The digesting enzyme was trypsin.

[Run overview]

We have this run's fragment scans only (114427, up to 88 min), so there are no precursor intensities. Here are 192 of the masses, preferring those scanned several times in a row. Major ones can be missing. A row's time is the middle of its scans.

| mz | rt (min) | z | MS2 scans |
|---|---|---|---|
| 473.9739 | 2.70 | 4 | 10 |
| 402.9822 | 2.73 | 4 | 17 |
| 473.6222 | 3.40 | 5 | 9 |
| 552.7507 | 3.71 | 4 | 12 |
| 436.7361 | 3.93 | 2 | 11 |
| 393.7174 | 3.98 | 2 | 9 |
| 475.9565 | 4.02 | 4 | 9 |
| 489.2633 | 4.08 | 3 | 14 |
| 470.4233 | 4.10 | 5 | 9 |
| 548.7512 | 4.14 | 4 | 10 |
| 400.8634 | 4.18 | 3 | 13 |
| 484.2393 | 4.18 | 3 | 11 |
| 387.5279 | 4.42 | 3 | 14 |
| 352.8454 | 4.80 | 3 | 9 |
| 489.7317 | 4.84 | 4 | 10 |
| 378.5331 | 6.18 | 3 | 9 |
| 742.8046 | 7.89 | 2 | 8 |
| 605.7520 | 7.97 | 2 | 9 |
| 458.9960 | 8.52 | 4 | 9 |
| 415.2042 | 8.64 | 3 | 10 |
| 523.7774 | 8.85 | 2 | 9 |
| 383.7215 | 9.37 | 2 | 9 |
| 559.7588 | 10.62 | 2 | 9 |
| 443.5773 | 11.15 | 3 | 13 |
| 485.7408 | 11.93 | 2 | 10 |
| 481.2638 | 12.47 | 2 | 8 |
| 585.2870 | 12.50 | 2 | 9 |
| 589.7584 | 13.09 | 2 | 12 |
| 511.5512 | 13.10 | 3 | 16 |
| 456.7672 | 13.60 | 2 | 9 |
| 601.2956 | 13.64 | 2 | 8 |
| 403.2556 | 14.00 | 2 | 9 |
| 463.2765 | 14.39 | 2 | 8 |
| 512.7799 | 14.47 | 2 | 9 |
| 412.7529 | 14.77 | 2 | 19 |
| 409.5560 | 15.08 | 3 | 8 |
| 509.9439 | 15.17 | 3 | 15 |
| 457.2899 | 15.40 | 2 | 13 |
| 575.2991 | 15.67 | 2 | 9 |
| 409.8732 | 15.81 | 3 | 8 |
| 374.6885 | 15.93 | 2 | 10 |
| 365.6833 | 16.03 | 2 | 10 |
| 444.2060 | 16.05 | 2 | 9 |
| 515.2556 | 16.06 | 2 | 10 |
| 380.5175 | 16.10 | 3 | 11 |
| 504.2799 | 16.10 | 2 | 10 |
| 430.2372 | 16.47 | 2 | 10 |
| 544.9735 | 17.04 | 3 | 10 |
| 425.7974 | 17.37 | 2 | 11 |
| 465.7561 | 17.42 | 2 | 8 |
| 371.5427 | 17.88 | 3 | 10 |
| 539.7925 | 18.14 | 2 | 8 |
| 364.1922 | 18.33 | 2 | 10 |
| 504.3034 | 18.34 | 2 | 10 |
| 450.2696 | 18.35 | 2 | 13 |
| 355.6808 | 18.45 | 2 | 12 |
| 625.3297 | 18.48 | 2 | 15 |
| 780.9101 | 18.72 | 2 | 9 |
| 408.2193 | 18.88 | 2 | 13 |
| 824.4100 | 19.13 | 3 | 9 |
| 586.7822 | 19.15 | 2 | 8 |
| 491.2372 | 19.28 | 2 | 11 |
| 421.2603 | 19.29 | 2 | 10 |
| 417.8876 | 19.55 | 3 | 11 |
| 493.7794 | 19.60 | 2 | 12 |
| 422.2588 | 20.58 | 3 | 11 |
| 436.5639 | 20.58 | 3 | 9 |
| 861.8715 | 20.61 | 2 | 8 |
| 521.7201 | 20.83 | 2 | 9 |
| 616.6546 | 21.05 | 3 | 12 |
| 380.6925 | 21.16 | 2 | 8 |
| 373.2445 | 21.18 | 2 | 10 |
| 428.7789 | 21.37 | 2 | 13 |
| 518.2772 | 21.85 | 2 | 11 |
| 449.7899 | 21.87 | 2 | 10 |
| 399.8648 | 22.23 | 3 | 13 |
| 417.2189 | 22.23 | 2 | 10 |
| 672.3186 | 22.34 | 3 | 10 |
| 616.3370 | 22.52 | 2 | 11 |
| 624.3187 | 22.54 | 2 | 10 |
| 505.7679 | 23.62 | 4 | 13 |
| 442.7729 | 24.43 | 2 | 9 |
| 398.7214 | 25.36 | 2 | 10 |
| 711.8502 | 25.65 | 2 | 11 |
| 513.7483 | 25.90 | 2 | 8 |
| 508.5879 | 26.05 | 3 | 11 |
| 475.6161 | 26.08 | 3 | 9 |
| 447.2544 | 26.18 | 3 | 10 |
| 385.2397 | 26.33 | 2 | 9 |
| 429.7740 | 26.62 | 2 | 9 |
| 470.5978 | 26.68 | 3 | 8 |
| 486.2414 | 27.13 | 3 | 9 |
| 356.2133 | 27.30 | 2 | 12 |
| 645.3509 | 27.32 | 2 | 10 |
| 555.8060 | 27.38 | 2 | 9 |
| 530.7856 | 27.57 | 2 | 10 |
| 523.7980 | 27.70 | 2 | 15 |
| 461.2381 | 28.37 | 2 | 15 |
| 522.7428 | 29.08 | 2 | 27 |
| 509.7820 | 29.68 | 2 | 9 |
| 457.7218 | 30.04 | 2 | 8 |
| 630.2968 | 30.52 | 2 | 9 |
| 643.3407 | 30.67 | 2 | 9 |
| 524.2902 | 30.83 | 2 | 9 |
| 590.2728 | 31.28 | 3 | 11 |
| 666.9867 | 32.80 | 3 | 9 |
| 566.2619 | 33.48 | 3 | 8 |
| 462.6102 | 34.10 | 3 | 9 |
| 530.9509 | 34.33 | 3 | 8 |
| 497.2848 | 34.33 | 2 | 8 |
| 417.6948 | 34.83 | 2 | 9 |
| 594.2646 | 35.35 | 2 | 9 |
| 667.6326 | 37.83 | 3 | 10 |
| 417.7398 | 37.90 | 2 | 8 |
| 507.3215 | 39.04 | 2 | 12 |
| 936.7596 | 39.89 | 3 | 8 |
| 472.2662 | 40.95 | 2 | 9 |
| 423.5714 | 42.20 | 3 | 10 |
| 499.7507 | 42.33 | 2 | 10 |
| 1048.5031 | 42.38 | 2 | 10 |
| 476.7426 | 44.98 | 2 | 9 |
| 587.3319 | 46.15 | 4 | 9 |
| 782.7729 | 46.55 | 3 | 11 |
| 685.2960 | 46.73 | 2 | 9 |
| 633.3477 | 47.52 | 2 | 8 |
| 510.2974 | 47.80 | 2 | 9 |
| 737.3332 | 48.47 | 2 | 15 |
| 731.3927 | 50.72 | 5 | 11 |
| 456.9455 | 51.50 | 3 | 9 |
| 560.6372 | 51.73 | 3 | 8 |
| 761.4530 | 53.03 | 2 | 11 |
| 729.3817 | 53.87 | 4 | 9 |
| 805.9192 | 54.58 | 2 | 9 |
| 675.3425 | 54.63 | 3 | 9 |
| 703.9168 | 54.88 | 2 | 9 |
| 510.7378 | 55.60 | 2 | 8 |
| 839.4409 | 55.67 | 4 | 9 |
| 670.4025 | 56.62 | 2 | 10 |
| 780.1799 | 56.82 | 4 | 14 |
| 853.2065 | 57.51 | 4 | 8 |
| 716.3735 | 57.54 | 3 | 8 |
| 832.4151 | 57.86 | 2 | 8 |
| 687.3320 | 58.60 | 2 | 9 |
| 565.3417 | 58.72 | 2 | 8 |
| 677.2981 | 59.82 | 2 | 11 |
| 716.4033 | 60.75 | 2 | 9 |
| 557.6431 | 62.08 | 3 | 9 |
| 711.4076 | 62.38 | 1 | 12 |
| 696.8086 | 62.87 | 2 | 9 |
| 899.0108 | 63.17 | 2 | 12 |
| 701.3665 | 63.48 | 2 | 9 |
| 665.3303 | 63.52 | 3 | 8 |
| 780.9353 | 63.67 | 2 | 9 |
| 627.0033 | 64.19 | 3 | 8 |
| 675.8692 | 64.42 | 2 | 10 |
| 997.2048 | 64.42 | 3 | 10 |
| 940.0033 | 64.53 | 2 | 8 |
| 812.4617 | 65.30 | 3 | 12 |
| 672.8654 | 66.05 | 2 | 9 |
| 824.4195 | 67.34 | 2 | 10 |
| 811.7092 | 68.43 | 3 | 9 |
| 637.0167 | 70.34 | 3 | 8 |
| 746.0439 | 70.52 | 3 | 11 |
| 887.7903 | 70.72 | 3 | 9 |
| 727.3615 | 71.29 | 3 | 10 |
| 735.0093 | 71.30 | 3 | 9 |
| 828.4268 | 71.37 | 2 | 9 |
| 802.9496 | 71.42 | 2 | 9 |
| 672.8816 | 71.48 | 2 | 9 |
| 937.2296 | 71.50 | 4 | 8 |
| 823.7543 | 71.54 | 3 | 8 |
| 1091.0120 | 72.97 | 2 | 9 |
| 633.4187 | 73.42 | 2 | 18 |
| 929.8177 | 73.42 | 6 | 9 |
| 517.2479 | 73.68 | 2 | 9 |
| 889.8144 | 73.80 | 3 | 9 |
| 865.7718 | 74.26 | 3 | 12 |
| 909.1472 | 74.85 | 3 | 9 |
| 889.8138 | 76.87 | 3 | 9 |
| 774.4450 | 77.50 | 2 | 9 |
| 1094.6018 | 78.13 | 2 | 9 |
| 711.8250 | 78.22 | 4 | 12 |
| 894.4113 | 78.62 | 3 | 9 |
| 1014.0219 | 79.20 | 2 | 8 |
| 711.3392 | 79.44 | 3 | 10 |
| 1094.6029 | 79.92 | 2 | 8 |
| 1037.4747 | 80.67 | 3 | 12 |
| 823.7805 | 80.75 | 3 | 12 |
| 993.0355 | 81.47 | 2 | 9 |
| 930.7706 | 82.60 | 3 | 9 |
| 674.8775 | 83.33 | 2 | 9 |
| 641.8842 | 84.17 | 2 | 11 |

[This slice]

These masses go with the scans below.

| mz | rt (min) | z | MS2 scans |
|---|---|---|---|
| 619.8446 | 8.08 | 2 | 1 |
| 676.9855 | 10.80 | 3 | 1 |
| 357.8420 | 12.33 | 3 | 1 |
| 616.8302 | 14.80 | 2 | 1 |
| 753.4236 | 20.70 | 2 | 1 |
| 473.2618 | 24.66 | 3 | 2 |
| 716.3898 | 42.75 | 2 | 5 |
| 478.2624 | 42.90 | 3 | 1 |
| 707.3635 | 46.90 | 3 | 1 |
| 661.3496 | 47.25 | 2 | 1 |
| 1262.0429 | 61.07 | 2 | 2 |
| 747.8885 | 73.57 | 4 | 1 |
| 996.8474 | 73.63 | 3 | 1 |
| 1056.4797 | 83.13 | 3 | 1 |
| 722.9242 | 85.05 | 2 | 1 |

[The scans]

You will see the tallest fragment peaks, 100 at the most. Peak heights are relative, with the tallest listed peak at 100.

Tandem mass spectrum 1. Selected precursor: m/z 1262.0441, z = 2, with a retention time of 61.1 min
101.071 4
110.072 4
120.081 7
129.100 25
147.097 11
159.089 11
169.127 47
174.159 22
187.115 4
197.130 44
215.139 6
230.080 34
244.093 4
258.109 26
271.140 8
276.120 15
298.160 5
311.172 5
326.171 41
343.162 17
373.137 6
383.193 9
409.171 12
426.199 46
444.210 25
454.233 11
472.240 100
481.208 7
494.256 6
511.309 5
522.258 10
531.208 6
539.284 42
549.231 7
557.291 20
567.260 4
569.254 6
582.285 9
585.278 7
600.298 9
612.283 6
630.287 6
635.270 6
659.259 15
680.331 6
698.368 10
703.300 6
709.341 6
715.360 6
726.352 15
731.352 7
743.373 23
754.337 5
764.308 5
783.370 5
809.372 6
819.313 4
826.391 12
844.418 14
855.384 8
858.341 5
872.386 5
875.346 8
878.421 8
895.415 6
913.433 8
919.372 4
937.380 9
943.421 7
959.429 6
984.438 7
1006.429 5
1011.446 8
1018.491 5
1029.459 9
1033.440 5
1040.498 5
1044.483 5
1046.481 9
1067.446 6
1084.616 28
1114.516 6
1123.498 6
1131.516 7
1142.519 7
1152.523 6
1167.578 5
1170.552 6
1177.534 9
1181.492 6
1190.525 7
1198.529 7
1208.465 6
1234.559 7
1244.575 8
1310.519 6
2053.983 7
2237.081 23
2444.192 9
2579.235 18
Plausible peptides:
#1 DNLTLWTSDMSETGQEDQPVEGA | firm
Explained peaks: 101.071 (Q immonium) | 159.089 (W immonium) | 230.080 (b2) | 258.109 (y3-H2O) | 276.120 (y3) | 326.171 (internal PVE) | 343.162 (b3) | 373.137 (internal QED) | 383.193 (internal PVEG) | 426.199 (b4-H2O) | 444.210 (b4) | 454.233 (y5-H2O) | 472.240 (y5) | 539.284 (b5-H2O) | 557.291 (b5) | 582.285 (y6-H2O) | 600.298 (y6) | 726.352 (b6-NH3) | 743.373 (b6) | 844.418 (b7) | 913.433 (b8-H2O) | 1011.446 (y10-H2O) | 1018.491 (a9) | 1029.459 (y10) | 1046.481 (b9) | 1177.534 (b10)

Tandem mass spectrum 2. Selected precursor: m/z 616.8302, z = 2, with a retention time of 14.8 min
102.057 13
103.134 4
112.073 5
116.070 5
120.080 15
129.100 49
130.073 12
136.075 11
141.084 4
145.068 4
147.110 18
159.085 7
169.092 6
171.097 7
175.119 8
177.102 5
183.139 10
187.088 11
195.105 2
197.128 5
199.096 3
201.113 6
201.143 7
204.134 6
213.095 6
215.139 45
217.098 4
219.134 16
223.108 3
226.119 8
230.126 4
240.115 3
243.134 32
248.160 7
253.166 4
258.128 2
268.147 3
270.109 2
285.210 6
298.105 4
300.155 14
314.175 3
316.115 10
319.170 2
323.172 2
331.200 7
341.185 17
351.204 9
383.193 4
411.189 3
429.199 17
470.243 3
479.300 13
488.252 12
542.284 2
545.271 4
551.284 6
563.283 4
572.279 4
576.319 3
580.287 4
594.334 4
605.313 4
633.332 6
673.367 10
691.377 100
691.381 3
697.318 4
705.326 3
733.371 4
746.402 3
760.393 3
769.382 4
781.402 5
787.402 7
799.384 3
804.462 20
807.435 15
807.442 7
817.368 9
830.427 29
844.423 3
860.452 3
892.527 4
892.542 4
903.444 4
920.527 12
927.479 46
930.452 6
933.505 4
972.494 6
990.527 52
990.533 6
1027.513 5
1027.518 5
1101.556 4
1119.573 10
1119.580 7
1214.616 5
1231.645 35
Plausible peptides:
#1 LEGEIPDKFGK | firm
Explained peaks: 102.057 (E immonium) | 120.080 (F immonium) | 204.134 (y2) | 215.139 (a2) | 243.134 (b2) | 298.105 (internal EGE-H2O) | 300.155 (b3) | 316.115 (internal EGE) | 341.185 (internal PDK) | 351.204 (y3) | 411.189 (b4-H2O) | 429.199 (b4) | 479.300 (y4) | 488.252 (internal PDKF) | 542.284 (b5) | 545.271 (internal PDKFG) | 551.284 (y10-H2O²⁺) | 576.319 (y5-H2O) | 673.367 (y6-H2O) | 691.377 (y6) | 804.462 (y7) | 933.505 (y8) | 990.527 (y9) | 1101.556 (y10-H2O) | 1119.573 (y10)

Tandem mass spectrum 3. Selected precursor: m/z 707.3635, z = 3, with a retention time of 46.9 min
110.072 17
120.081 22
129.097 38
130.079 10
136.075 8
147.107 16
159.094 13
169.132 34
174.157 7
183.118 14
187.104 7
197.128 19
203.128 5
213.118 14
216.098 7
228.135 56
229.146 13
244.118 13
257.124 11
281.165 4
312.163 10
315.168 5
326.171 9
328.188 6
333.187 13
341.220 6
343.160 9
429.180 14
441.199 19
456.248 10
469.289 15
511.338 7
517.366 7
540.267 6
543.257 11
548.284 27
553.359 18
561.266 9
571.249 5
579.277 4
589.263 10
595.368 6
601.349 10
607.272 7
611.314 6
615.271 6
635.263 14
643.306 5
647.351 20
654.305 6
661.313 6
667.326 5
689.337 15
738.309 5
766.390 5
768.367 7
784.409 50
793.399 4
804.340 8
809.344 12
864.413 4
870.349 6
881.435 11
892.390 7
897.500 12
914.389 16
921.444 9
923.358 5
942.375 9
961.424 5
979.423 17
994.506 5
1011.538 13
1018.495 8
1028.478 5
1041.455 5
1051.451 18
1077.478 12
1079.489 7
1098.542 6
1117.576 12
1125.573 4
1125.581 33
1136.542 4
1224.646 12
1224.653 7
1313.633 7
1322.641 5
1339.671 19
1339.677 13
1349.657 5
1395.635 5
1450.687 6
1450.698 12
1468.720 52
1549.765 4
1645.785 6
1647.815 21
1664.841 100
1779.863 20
Plausible peptides:
#1 AGVLDPVEDVNNIHVSQWK | firm
Explained peaks: 110.072 (H immonium) | 159.094 (W immonium) | 169.132 (internal PV-CO) | 197.128 (internal PV) | 216.098 (internal SQ) | 228.135 (b3) | 315.168 (internal VSQ) | 326.171 (internal LDP) | 328.188 (internal VLD) | 341.220 (b4) | 441.199 (internal DPVE) | 456.248 (b5) | 540.267 (internal PVEDV) | 548.284 (y4) | 647.351 (y5) | 784.409 (y6) | 881.435 (y15-H2O²⁺) | 897.500 (y7) | 994.506 (y8-NH3) | 1011.538 (y8) | 1125.581 (y9) | 1224.646 (y10) | 1322.641 (y11-NH3) | 1339.677 (y11) | 1450.698 (y12-H2O) | 1468.720 (y12) | 1549.765 (y13-H2O) | 1647.815 (y14-NH3) | 1664.841 (y14) | 1779.863 (y15)

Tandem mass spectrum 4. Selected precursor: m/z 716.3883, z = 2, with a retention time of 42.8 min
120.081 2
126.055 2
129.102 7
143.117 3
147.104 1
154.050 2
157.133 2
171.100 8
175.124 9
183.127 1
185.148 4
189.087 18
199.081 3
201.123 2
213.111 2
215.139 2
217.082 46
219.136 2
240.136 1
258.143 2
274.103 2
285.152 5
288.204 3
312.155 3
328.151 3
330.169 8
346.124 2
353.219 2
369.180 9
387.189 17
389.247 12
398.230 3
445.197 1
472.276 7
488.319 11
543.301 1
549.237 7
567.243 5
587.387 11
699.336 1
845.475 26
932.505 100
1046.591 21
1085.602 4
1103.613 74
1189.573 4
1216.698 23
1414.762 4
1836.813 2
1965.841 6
Plausible peptides:
#1 SELGLSEEVVTIR | firm
Explained peaks: 189.087 (a2) | 201.123 (internal LS) | 215.139 (internal TI) | 217.082 (b2) | 240.136 (internal GLS-H2O) | 258.143 (internal GLS) | 288.204 (y2) | 312.155 (b3-H2O) | 330.169 (b3) | 346.124 (internal SEE) | 369.180 (b4-H2O) | 387.189 (b4) | 389.247 (y3) | 445.197 (internal SEEV) | 488.319 (y4) | 543.301 (y10-NH3²⁺) | 587.387 (y5) | 845.475 (y7) | 932.505 (y8)

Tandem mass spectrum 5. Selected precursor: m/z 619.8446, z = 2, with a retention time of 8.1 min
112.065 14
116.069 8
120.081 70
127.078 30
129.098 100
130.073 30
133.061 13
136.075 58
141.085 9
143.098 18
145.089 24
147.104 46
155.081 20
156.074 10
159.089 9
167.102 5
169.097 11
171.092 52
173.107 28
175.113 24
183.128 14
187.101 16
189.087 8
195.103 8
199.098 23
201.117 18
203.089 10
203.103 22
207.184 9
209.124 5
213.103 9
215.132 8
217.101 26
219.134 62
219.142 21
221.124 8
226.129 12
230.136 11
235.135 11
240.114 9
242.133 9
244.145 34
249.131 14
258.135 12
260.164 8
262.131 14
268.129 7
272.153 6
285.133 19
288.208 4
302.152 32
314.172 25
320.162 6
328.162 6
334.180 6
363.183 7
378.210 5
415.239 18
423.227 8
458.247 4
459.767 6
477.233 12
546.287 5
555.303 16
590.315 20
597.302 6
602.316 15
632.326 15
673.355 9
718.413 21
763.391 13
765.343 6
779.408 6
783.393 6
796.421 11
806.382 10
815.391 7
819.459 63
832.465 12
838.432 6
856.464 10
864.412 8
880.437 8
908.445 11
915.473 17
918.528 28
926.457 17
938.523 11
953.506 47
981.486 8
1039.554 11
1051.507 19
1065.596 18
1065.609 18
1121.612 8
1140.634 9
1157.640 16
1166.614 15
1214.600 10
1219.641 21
Plausible peptides:
#1 ATFVTKINTDK with an M+1 precursor | firm
Explained peaks: 120.081 (F immonium) | 155.081 (b2-H2O) | 302.152 (b3-H2O) | 320.162 (b3) | 363.183 (y3) | 459.767 (y8²⁺) | 477.233 (y4) | 546.287 (b10²⁺) | 590.315 (y5) | 718.413 (y6) | 819.459 (y7) | 918.528 (y8) | 1065.596 (y9)

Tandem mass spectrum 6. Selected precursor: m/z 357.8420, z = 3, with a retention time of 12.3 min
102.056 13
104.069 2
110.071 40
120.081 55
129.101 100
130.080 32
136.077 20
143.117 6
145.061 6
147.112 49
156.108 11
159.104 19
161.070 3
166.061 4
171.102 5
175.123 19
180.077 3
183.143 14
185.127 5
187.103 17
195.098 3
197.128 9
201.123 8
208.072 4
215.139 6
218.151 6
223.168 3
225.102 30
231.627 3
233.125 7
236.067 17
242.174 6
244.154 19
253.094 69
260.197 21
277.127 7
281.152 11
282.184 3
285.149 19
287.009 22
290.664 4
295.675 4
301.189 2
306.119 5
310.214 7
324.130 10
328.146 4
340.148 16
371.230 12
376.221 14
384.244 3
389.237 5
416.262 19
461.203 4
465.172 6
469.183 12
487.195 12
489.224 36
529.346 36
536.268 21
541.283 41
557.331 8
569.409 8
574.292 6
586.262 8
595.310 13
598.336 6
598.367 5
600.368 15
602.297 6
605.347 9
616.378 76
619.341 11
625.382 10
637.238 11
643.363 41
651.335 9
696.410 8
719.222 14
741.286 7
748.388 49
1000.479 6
Plausible peptides:
#1 ADHPDFELK | firm
Explained peaks: 102.056 (E immonium) | 110.071 (H immonium) | 120.081 (F immonium) | 129.101 (y1-H2O) | 147.112 (y1) | 260.197 (y2) | 306.119 (b3-H2O) | 324.130 (b3) | 371.230 (y3-H2O) | 389.237 (y3) | 465.172 (internal DHPD) | 651.335 (y5) | 748.388 (y6) | 1000.479 (y8)

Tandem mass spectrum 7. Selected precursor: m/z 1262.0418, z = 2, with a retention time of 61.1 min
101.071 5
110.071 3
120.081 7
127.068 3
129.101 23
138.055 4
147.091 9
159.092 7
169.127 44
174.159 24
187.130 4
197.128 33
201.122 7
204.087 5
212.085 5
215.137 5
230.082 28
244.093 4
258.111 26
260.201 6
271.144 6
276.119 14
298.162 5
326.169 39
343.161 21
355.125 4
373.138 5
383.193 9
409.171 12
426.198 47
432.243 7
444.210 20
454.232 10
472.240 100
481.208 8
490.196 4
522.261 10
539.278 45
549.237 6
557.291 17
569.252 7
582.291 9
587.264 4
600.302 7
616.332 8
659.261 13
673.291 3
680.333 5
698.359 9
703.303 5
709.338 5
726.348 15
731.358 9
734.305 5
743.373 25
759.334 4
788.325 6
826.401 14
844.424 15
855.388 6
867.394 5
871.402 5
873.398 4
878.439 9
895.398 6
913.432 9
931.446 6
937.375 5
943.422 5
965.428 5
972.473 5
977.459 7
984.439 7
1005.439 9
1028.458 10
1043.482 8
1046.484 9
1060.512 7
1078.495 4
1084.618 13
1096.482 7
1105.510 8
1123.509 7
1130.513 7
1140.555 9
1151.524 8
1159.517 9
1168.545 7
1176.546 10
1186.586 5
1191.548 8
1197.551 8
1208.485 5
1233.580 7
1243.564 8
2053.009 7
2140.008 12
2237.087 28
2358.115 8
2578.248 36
The same precursor as scan 1 and at about the same time. Shared peaks include scan 1's b4, b5, b6, b7, b9, y3, y5 and y6.
Plausible peptides:
#1 DNLTLWTSDMSETGQEDQPVEGA | firm
Explained peaks: 101.071 (Q immonium) | 159.092 (W immonium) | 258.111 (y3-H2O) | 276.119 (y3) | 326.169 (internal PVE) | 343.161 (b3) | 355.125 (internal QED-H2O) | 373.138 (internal QED) | 383.193 (internal PVEG) | 426.198 (b4-H2O) | 444.210 (b4) | 454.232 (y5-H2O) | 472.240 (y5) | 490.196 (internal WTSD) | 539.278 (b5-H2O) | 557.291 (b5) | 582.291 (y6-H2O) | 600.302 (y6) | 726.348 (b6-NH3) | 743.373 (b6) | 826.401 (b7-H2O) | 844.424 (b7) | 913.432 (b8-H2O) | 931.446 (b8) | 1028.458 (b9-H2O) | 1046.484 (b9) | 1130.513 (y11) | 1159.517 (b10-H2O)

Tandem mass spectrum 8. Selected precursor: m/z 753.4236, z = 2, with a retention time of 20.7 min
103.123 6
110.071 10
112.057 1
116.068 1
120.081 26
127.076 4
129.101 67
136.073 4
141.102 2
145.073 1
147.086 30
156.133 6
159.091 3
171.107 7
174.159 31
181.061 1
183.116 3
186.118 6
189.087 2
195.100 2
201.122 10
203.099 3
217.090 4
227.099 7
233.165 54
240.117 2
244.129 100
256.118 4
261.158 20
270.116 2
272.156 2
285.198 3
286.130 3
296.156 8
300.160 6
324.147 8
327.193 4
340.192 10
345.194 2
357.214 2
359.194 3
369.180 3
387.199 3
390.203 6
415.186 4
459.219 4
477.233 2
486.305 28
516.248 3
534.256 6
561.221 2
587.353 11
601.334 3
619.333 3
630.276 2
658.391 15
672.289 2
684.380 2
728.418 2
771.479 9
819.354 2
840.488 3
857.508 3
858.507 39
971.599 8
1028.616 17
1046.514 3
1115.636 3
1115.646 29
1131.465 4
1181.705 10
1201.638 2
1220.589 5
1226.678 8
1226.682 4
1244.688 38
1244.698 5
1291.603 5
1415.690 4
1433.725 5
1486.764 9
Plausible peptides:
#1 FIESGISIATPNKK with an M+1 precursor | firm
Explained peaks: 120.081 (F immonium) | 129.101 (y1-H2O) | 233.165 (a2) | 261.158 (b2) | 390.203 (b3) | 459.219 (b4-H2O) | 477.233 (b4) | 486.305 (y4) | 516.248 (b5-H2O) | 534.256 (b5) | 587.353 (y5) | 658.391 (y6) | 771.479 (y7) | 840.488 (y8-H2O) | 858.507 (y8) | 971.599 (y9) | 1028.616 (y10) | 1115.646 (y11) | 1226.678 (y12-H2O) | 1244.688 (y12)

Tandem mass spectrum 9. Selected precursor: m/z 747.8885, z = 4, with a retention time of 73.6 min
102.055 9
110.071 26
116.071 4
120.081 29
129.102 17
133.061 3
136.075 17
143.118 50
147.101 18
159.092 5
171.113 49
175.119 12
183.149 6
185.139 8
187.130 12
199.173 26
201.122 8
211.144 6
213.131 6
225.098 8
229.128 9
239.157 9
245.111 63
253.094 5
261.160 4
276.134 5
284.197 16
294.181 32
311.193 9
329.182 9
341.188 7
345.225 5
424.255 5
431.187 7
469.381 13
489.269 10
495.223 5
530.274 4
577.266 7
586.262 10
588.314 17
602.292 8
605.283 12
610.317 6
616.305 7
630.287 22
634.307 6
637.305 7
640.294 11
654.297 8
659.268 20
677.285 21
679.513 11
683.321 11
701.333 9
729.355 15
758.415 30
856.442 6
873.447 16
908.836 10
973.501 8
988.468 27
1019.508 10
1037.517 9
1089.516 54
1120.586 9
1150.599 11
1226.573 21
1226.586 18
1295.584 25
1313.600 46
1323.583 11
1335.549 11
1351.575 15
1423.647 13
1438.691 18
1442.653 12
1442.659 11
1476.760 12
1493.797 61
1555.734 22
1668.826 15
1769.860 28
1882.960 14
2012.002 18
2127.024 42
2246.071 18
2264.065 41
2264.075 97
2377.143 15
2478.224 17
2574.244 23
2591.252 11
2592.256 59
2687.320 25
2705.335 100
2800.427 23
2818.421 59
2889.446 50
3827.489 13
Plausible peptides:
#1 VAILNTIHDEITLIESHTDDGINEAVR | firm
Explained peaks: 102.055 (E immonium) | 110.071 (H immonium) | 143.118 (a2) | 171.113 (b2) | 175.119 (y1) | 225.098 (internal SH) | 229.128 (y4-NH3²⁺) | 253.094 (internal HD) | 284.197 (b3) | 329.182 (internal LNT) | 345.225 (y3) | 489.269 (b9²⁺) | 495.223 (internal IHDE) | 588.314 (y5) | 605.283 (y11-NH3²⁺) | 758.415 (y7) | 873.447 (y8) | 988.468 (y9) | 1089.516 (y10) | 1226.573 (y11) | 1295.584 (y12-H2O) | 1313.600 (y12) | 1442.653 (y13) | 1555.734 (y14) | 1668.826 (y15) | 1769.860 (y16) | 1882.960 (y17) | 2012.002 (y18) | 2127.024 (y19) | 2246.071 (y20-H2O) | 2264.075 (y20) | 2377.143 (y21) | 2478.224 (y22) | 2574.244 (y23-H2O) | 2592.256 (y23) | 2687.320 (y24-H2O) | 2705.335 (y24) | 2800.427 (y25-H2O) | 2818.421 (y25) | 2889.446 (y26)

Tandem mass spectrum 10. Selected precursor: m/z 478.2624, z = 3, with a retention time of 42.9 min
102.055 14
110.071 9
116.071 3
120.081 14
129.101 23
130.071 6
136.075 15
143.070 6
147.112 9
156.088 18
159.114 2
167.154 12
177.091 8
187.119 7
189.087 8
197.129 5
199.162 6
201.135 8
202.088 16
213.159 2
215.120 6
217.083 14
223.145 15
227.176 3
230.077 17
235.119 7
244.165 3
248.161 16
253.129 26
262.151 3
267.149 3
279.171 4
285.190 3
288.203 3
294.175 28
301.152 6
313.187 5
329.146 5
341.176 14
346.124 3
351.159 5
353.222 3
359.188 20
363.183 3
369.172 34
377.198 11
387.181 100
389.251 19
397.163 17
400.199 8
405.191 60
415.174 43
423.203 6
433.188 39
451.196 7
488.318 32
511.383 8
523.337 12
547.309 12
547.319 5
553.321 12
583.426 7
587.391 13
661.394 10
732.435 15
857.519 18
Plausible peptides:
#1 SELGLSEEVVTIR with an M+1 precursor | firm
Explained peaks: 102.055 (E immonium) | 189.087 (a2) | 217.083 (b2) | 285.190 (y5-H2O²⁺) | 288.203 (y2) | 346.124 (internal SEE) | 369.172 (b4-H2O) | 389.251 (y3) | 488.318 (y4) | 587.391 (y5)

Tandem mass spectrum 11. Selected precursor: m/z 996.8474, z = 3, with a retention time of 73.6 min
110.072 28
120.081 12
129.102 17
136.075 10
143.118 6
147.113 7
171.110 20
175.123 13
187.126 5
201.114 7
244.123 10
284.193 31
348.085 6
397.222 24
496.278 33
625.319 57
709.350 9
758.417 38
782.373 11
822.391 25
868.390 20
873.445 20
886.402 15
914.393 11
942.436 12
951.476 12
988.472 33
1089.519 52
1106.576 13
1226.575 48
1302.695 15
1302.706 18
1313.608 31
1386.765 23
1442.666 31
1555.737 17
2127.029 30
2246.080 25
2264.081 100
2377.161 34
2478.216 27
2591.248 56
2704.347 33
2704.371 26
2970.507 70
The same neutral mass as scan 9, at another charge and at about the same time. The peaks in common include scan 9's y11, y12, y13, y14, y19, y20, y21 and y22.
Plausible peptides:
#1 VAILNTIHDEITLIESHTDDGINEAVR | firm
Explained peaks: 110.072 (H immonium) | 143.118 (a2) | 171.110 (b2) | 284.193 (b3) | 758.417 (y7) | 873.445 (y8) | 988.472 (y9) | 1089.519 (y10) | 1106.576 (b10) | 1226.575 (y11) | 1302.706 (b12-H2O) | 1313.608 (y12) | 1442.666 (y13) | 1555.737 (y14) | 2127.029 (y19) | 2246.080 (y20-H2O) | 2264.081 (y20) | 2377.161 (y21) | 2478.216 (y22)

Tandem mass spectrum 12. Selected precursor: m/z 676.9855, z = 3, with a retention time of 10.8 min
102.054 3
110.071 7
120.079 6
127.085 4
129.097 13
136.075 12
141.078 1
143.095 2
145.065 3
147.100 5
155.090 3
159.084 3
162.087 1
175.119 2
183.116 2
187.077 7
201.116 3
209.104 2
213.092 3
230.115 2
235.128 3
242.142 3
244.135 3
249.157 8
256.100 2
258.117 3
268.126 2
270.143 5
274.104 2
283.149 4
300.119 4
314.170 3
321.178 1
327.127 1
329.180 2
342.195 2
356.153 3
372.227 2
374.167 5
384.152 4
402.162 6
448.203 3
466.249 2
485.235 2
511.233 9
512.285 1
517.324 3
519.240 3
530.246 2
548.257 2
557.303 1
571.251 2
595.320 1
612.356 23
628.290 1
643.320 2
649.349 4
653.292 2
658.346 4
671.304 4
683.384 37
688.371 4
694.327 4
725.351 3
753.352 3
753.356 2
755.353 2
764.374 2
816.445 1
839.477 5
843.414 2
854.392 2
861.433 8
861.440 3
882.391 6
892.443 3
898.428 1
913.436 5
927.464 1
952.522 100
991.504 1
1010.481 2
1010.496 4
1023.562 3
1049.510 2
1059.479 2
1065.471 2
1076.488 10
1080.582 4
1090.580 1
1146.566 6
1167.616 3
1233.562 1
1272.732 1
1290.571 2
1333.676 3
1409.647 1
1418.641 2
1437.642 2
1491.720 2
Plausible peptides:
#1 YFHAPHEPTSPDSLAGSSK with an M+1 precursor | good
Explained peaks: 102.054 (E immonium) | 110.071 (H immonium) | 120.079 (F immonium) | 136.075 (Y immonium) | 283.149 (a2) | 321.178 (y3) | 448.203 (b3) | 519.240 (b4) | 649.349 (y7) | 725.351 (a6) | 753.352 (b6) | 755.353 (y15²⁺) | 764.374 (y8) | 843.414 (y9-H2O) | 854.392 (b16²⁺) | 861.433 (y9) | 882.391 (b7) | 1049.510 (y11) | 1146.566 (y12) | 1491.720 (y15-H2O)

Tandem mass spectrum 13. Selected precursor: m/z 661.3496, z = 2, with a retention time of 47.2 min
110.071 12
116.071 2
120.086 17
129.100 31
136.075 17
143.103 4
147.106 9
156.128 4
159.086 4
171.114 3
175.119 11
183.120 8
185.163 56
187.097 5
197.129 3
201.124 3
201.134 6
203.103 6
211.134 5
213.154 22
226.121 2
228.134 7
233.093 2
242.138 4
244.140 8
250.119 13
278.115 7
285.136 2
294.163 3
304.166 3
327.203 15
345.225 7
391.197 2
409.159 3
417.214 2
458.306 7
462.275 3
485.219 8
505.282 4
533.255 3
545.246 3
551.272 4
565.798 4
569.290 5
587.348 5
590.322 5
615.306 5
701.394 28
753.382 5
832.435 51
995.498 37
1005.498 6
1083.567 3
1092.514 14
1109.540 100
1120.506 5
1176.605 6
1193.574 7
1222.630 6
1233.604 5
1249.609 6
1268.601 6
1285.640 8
Plausible peptides:
#1 VINYMNELGLR | firm
Explained peaks: 136.075 (Y immonium) | 171.114 (internal LG) | 175.119 (y1) | 185.163 (a2) | 228.134 (internal IN) | 250.119 (internal NY-CO) | 278.115 (internal NY) | 327.203 (b3) | 345.225 (y3) | 391.197 (internal INY) | 458.306 (y4) | 587.348 (y5) | 701.394 (y6) | 832.435 (y7) | 995.498 (y8) | 1092.514 (y9-NH3) | 1109.540 (y9) | 1222.630 (y10)

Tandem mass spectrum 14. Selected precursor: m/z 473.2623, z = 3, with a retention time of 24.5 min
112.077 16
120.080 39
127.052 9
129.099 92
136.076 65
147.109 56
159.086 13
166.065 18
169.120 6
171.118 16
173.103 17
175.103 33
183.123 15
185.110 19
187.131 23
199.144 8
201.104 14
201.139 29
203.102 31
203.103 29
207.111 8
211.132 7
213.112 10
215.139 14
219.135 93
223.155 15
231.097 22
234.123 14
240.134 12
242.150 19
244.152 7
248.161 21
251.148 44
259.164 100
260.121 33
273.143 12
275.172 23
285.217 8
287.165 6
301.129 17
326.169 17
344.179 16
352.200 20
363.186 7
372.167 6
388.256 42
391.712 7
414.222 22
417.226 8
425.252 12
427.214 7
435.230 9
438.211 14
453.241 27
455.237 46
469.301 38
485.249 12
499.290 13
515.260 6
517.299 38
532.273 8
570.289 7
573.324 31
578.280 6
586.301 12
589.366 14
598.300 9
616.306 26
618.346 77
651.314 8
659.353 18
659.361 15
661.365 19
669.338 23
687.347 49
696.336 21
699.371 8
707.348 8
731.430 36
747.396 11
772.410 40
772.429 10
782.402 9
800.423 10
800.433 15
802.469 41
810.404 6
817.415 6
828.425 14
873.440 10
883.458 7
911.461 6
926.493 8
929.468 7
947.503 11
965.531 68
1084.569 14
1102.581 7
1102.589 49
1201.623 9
Plausible peptides:
#1 TTLHYALTELQK | firm
Explained peaks: 136.076 (Y immonium) | 203.102 (b2) | 275.172 (y2) | 344.179 (b6²⁺) | 352.200 (internal TLH) | 372.167 (internal HYA) | 388.256 (y3) | 391.712 (b7-H2O²⁺) | 425.252 (a4) | 453.241 (b4) | 485.249 (internal LHYA) | 499.290 (y4-H2O) | 515.260 (internal TLHY) | 517.299 (y4) | 598.300 (b5-H2O) | 616.306 (b5) | 618.346 (y5) | 659.353 (a6) | 669.338 (b6-H2O) | 687.347 (b6) | 731.430 (y6) | 800.433 (b7) | 802.469 (y7) | 965.531 (y8) | 1084.569 (y9-H2O) | 1102.589 (y9)

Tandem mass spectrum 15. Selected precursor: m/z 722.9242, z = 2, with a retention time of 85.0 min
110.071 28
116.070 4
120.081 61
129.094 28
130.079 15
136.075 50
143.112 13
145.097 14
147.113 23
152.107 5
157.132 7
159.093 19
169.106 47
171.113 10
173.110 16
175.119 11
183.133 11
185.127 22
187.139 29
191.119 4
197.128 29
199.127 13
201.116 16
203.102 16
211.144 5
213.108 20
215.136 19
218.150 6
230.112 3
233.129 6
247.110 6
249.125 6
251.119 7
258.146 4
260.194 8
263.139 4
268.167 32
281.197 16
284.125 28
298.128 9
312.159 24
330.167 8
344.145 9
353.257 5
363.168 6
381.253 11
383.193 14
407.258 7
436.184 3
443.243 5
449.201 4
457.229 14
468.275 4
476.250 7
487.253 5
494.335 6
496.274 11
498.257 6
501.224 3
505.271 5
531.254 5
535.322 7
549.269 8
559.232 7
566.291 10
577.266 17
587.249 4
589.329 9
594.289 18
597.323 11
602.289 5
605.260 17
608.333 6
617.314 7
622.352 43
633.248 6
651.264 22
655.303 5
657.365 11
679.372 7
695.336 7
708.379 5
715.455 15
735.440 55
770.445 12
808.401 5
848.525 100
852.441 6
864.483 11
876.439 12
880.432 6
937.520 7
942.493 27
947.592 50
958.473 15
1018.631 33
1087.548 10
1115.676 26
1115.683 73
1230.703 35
Plausible peptides:
#1 LTDPAVILSQFLK | firm
Explained peaks: 120.081 (F immonium) | 147.113 (y1) | 197.128 (b2-H2O) | 215.136 (b2) | 260.194 (y2) | 268.167 (internal PAV) | 284.125 (internal DPA) | 312.159 (b3-H2O) | 330.167 (b3) | 363.168 (internal SQF) | 383.193 (internal DPAV) | 407.258 (y3) | 476.250 (internal LSQF) | 494.335 (internal PAVIL) | 498.257 (b5) | 535.322 (y4) | 597.323 (b6) | 622.352 (y5) | 657.365 (y12-H2O²⁺) | 735.440 (y6) | 848.525 (y7) | 947.592 (y8) | 1018.631 (y9) | 1115.683 (y10) | 1230.703 (y11)

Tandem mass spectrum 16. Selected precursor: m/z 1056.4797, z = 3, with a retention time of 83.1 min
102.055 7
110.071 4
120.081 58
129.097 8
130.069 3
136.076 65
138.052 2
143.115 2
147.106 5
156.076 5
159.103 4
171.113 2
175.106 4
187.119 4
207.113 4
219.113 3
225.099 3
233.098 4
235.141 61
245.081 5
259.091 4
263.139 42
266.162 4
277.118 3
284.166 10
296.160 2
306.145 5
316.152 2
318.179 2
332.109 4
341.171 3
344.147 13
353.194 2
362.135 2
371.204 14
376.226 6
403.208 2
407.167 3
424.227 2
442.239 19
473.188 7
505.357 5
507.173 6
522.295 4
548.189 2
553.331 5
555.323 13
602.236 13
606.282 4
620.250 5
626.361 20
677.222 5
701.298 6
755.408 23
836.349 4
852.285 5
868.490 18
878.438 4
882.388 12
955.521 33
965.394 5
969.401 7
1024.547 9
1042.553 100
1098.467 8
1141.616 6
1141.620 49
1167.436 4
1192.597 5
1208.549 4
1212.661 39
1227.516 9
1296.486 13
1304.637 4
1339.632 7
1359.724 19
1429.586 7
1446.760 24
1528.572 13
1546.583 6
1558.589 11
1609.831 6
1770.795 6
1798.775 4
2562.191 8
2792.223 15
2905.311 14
Plausible peptides:
#1 YVLN(+0.98)DFESEESDEYSFAVSSLEALASHK | good
Explained peaks: 102.055 (E immonium) | 110.071 (H immonium) | 120.081 (F immonium) | 136.076 (Y immonium) | 171.113 (internal AV) | 219.113 (internal FA) | 225.099 (internal SH) | 235.141 (a2) | 259.091 (internal EE) | 263.139 (b2) | 266.162 (y2-H2O) | 277.118 (internal FE) | 306.145 (internal SFA) | 318.179 (internal FAV) | 332.109 (internal ESD) | 344.147 (internal LN(+0.98)D) | 353.194 (y3-H2O) | 371.204 (y3) | 376.226 (b3) | 424.227 (y4-H2O) | 442.239 (y4) | 507.173 (internal N(+0.98)DFE) | 555.323 (y5) | 606.282 (b5) | 626.361 (y6) | 755.408 (y7) | 868.490 (y8) | 882.388 (b7) | 955.521 (y9) | 1024.547 (y10-H2O) | 1042.553 (y10) | 1098.467 (b9) | 1141.620 (y11) | 1212.661 (y12) | 1227.516 (b10) | 1359.724 (y13) | 1429.586 (b12) | 1446.760 (y14) | 1558.589 (b13) | 1609.831 (y15) | 2562.191 (y23) | 2792.223 (y25) | 2905.311 (y26)

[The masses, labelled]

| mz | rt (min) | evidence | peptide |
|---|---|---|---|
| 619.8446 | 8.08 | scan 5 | ATFVTKINTDK with an M+1 precursor |
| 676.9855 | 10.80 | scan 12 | YFHAPHEPTSPDSLAGSSK with an M+1 precursor |
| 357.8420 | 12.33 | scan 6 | ADHPDFELK |
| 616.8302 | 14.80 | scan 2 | LEGEIPDKFGK |
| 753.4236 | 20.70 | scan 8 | FIESGISIATPNKK with an M+1 precursor |
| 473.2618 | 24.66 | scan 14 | TTLHYALTELQK |
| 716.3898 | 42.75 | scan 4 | SELGLSEEVVTIR |
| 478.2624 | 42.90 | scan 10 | SELGLSEEVVTIR with an M+1 precursor |
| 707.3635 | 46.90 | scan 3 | AGVLDPVEDVNNIHVSQWK |
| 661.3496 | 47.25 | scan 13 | VINYMNELGLR |
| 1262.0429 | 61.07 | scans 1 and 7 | DNLTLWTSDMSETGQEDQPVEGA |
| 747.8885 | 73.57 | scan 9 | VAILNTIHDEITLIESHTDDGINEAVR |
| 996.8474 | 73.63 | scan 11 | VAILNTIHDEITLIESHTDDGINEAVR |
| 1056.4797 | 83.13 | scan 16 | YVLN(+0.98)DFESEESDEYSFAVSSLEALASHK |
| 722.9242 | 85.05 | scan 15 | LTDPAVILSQFLK |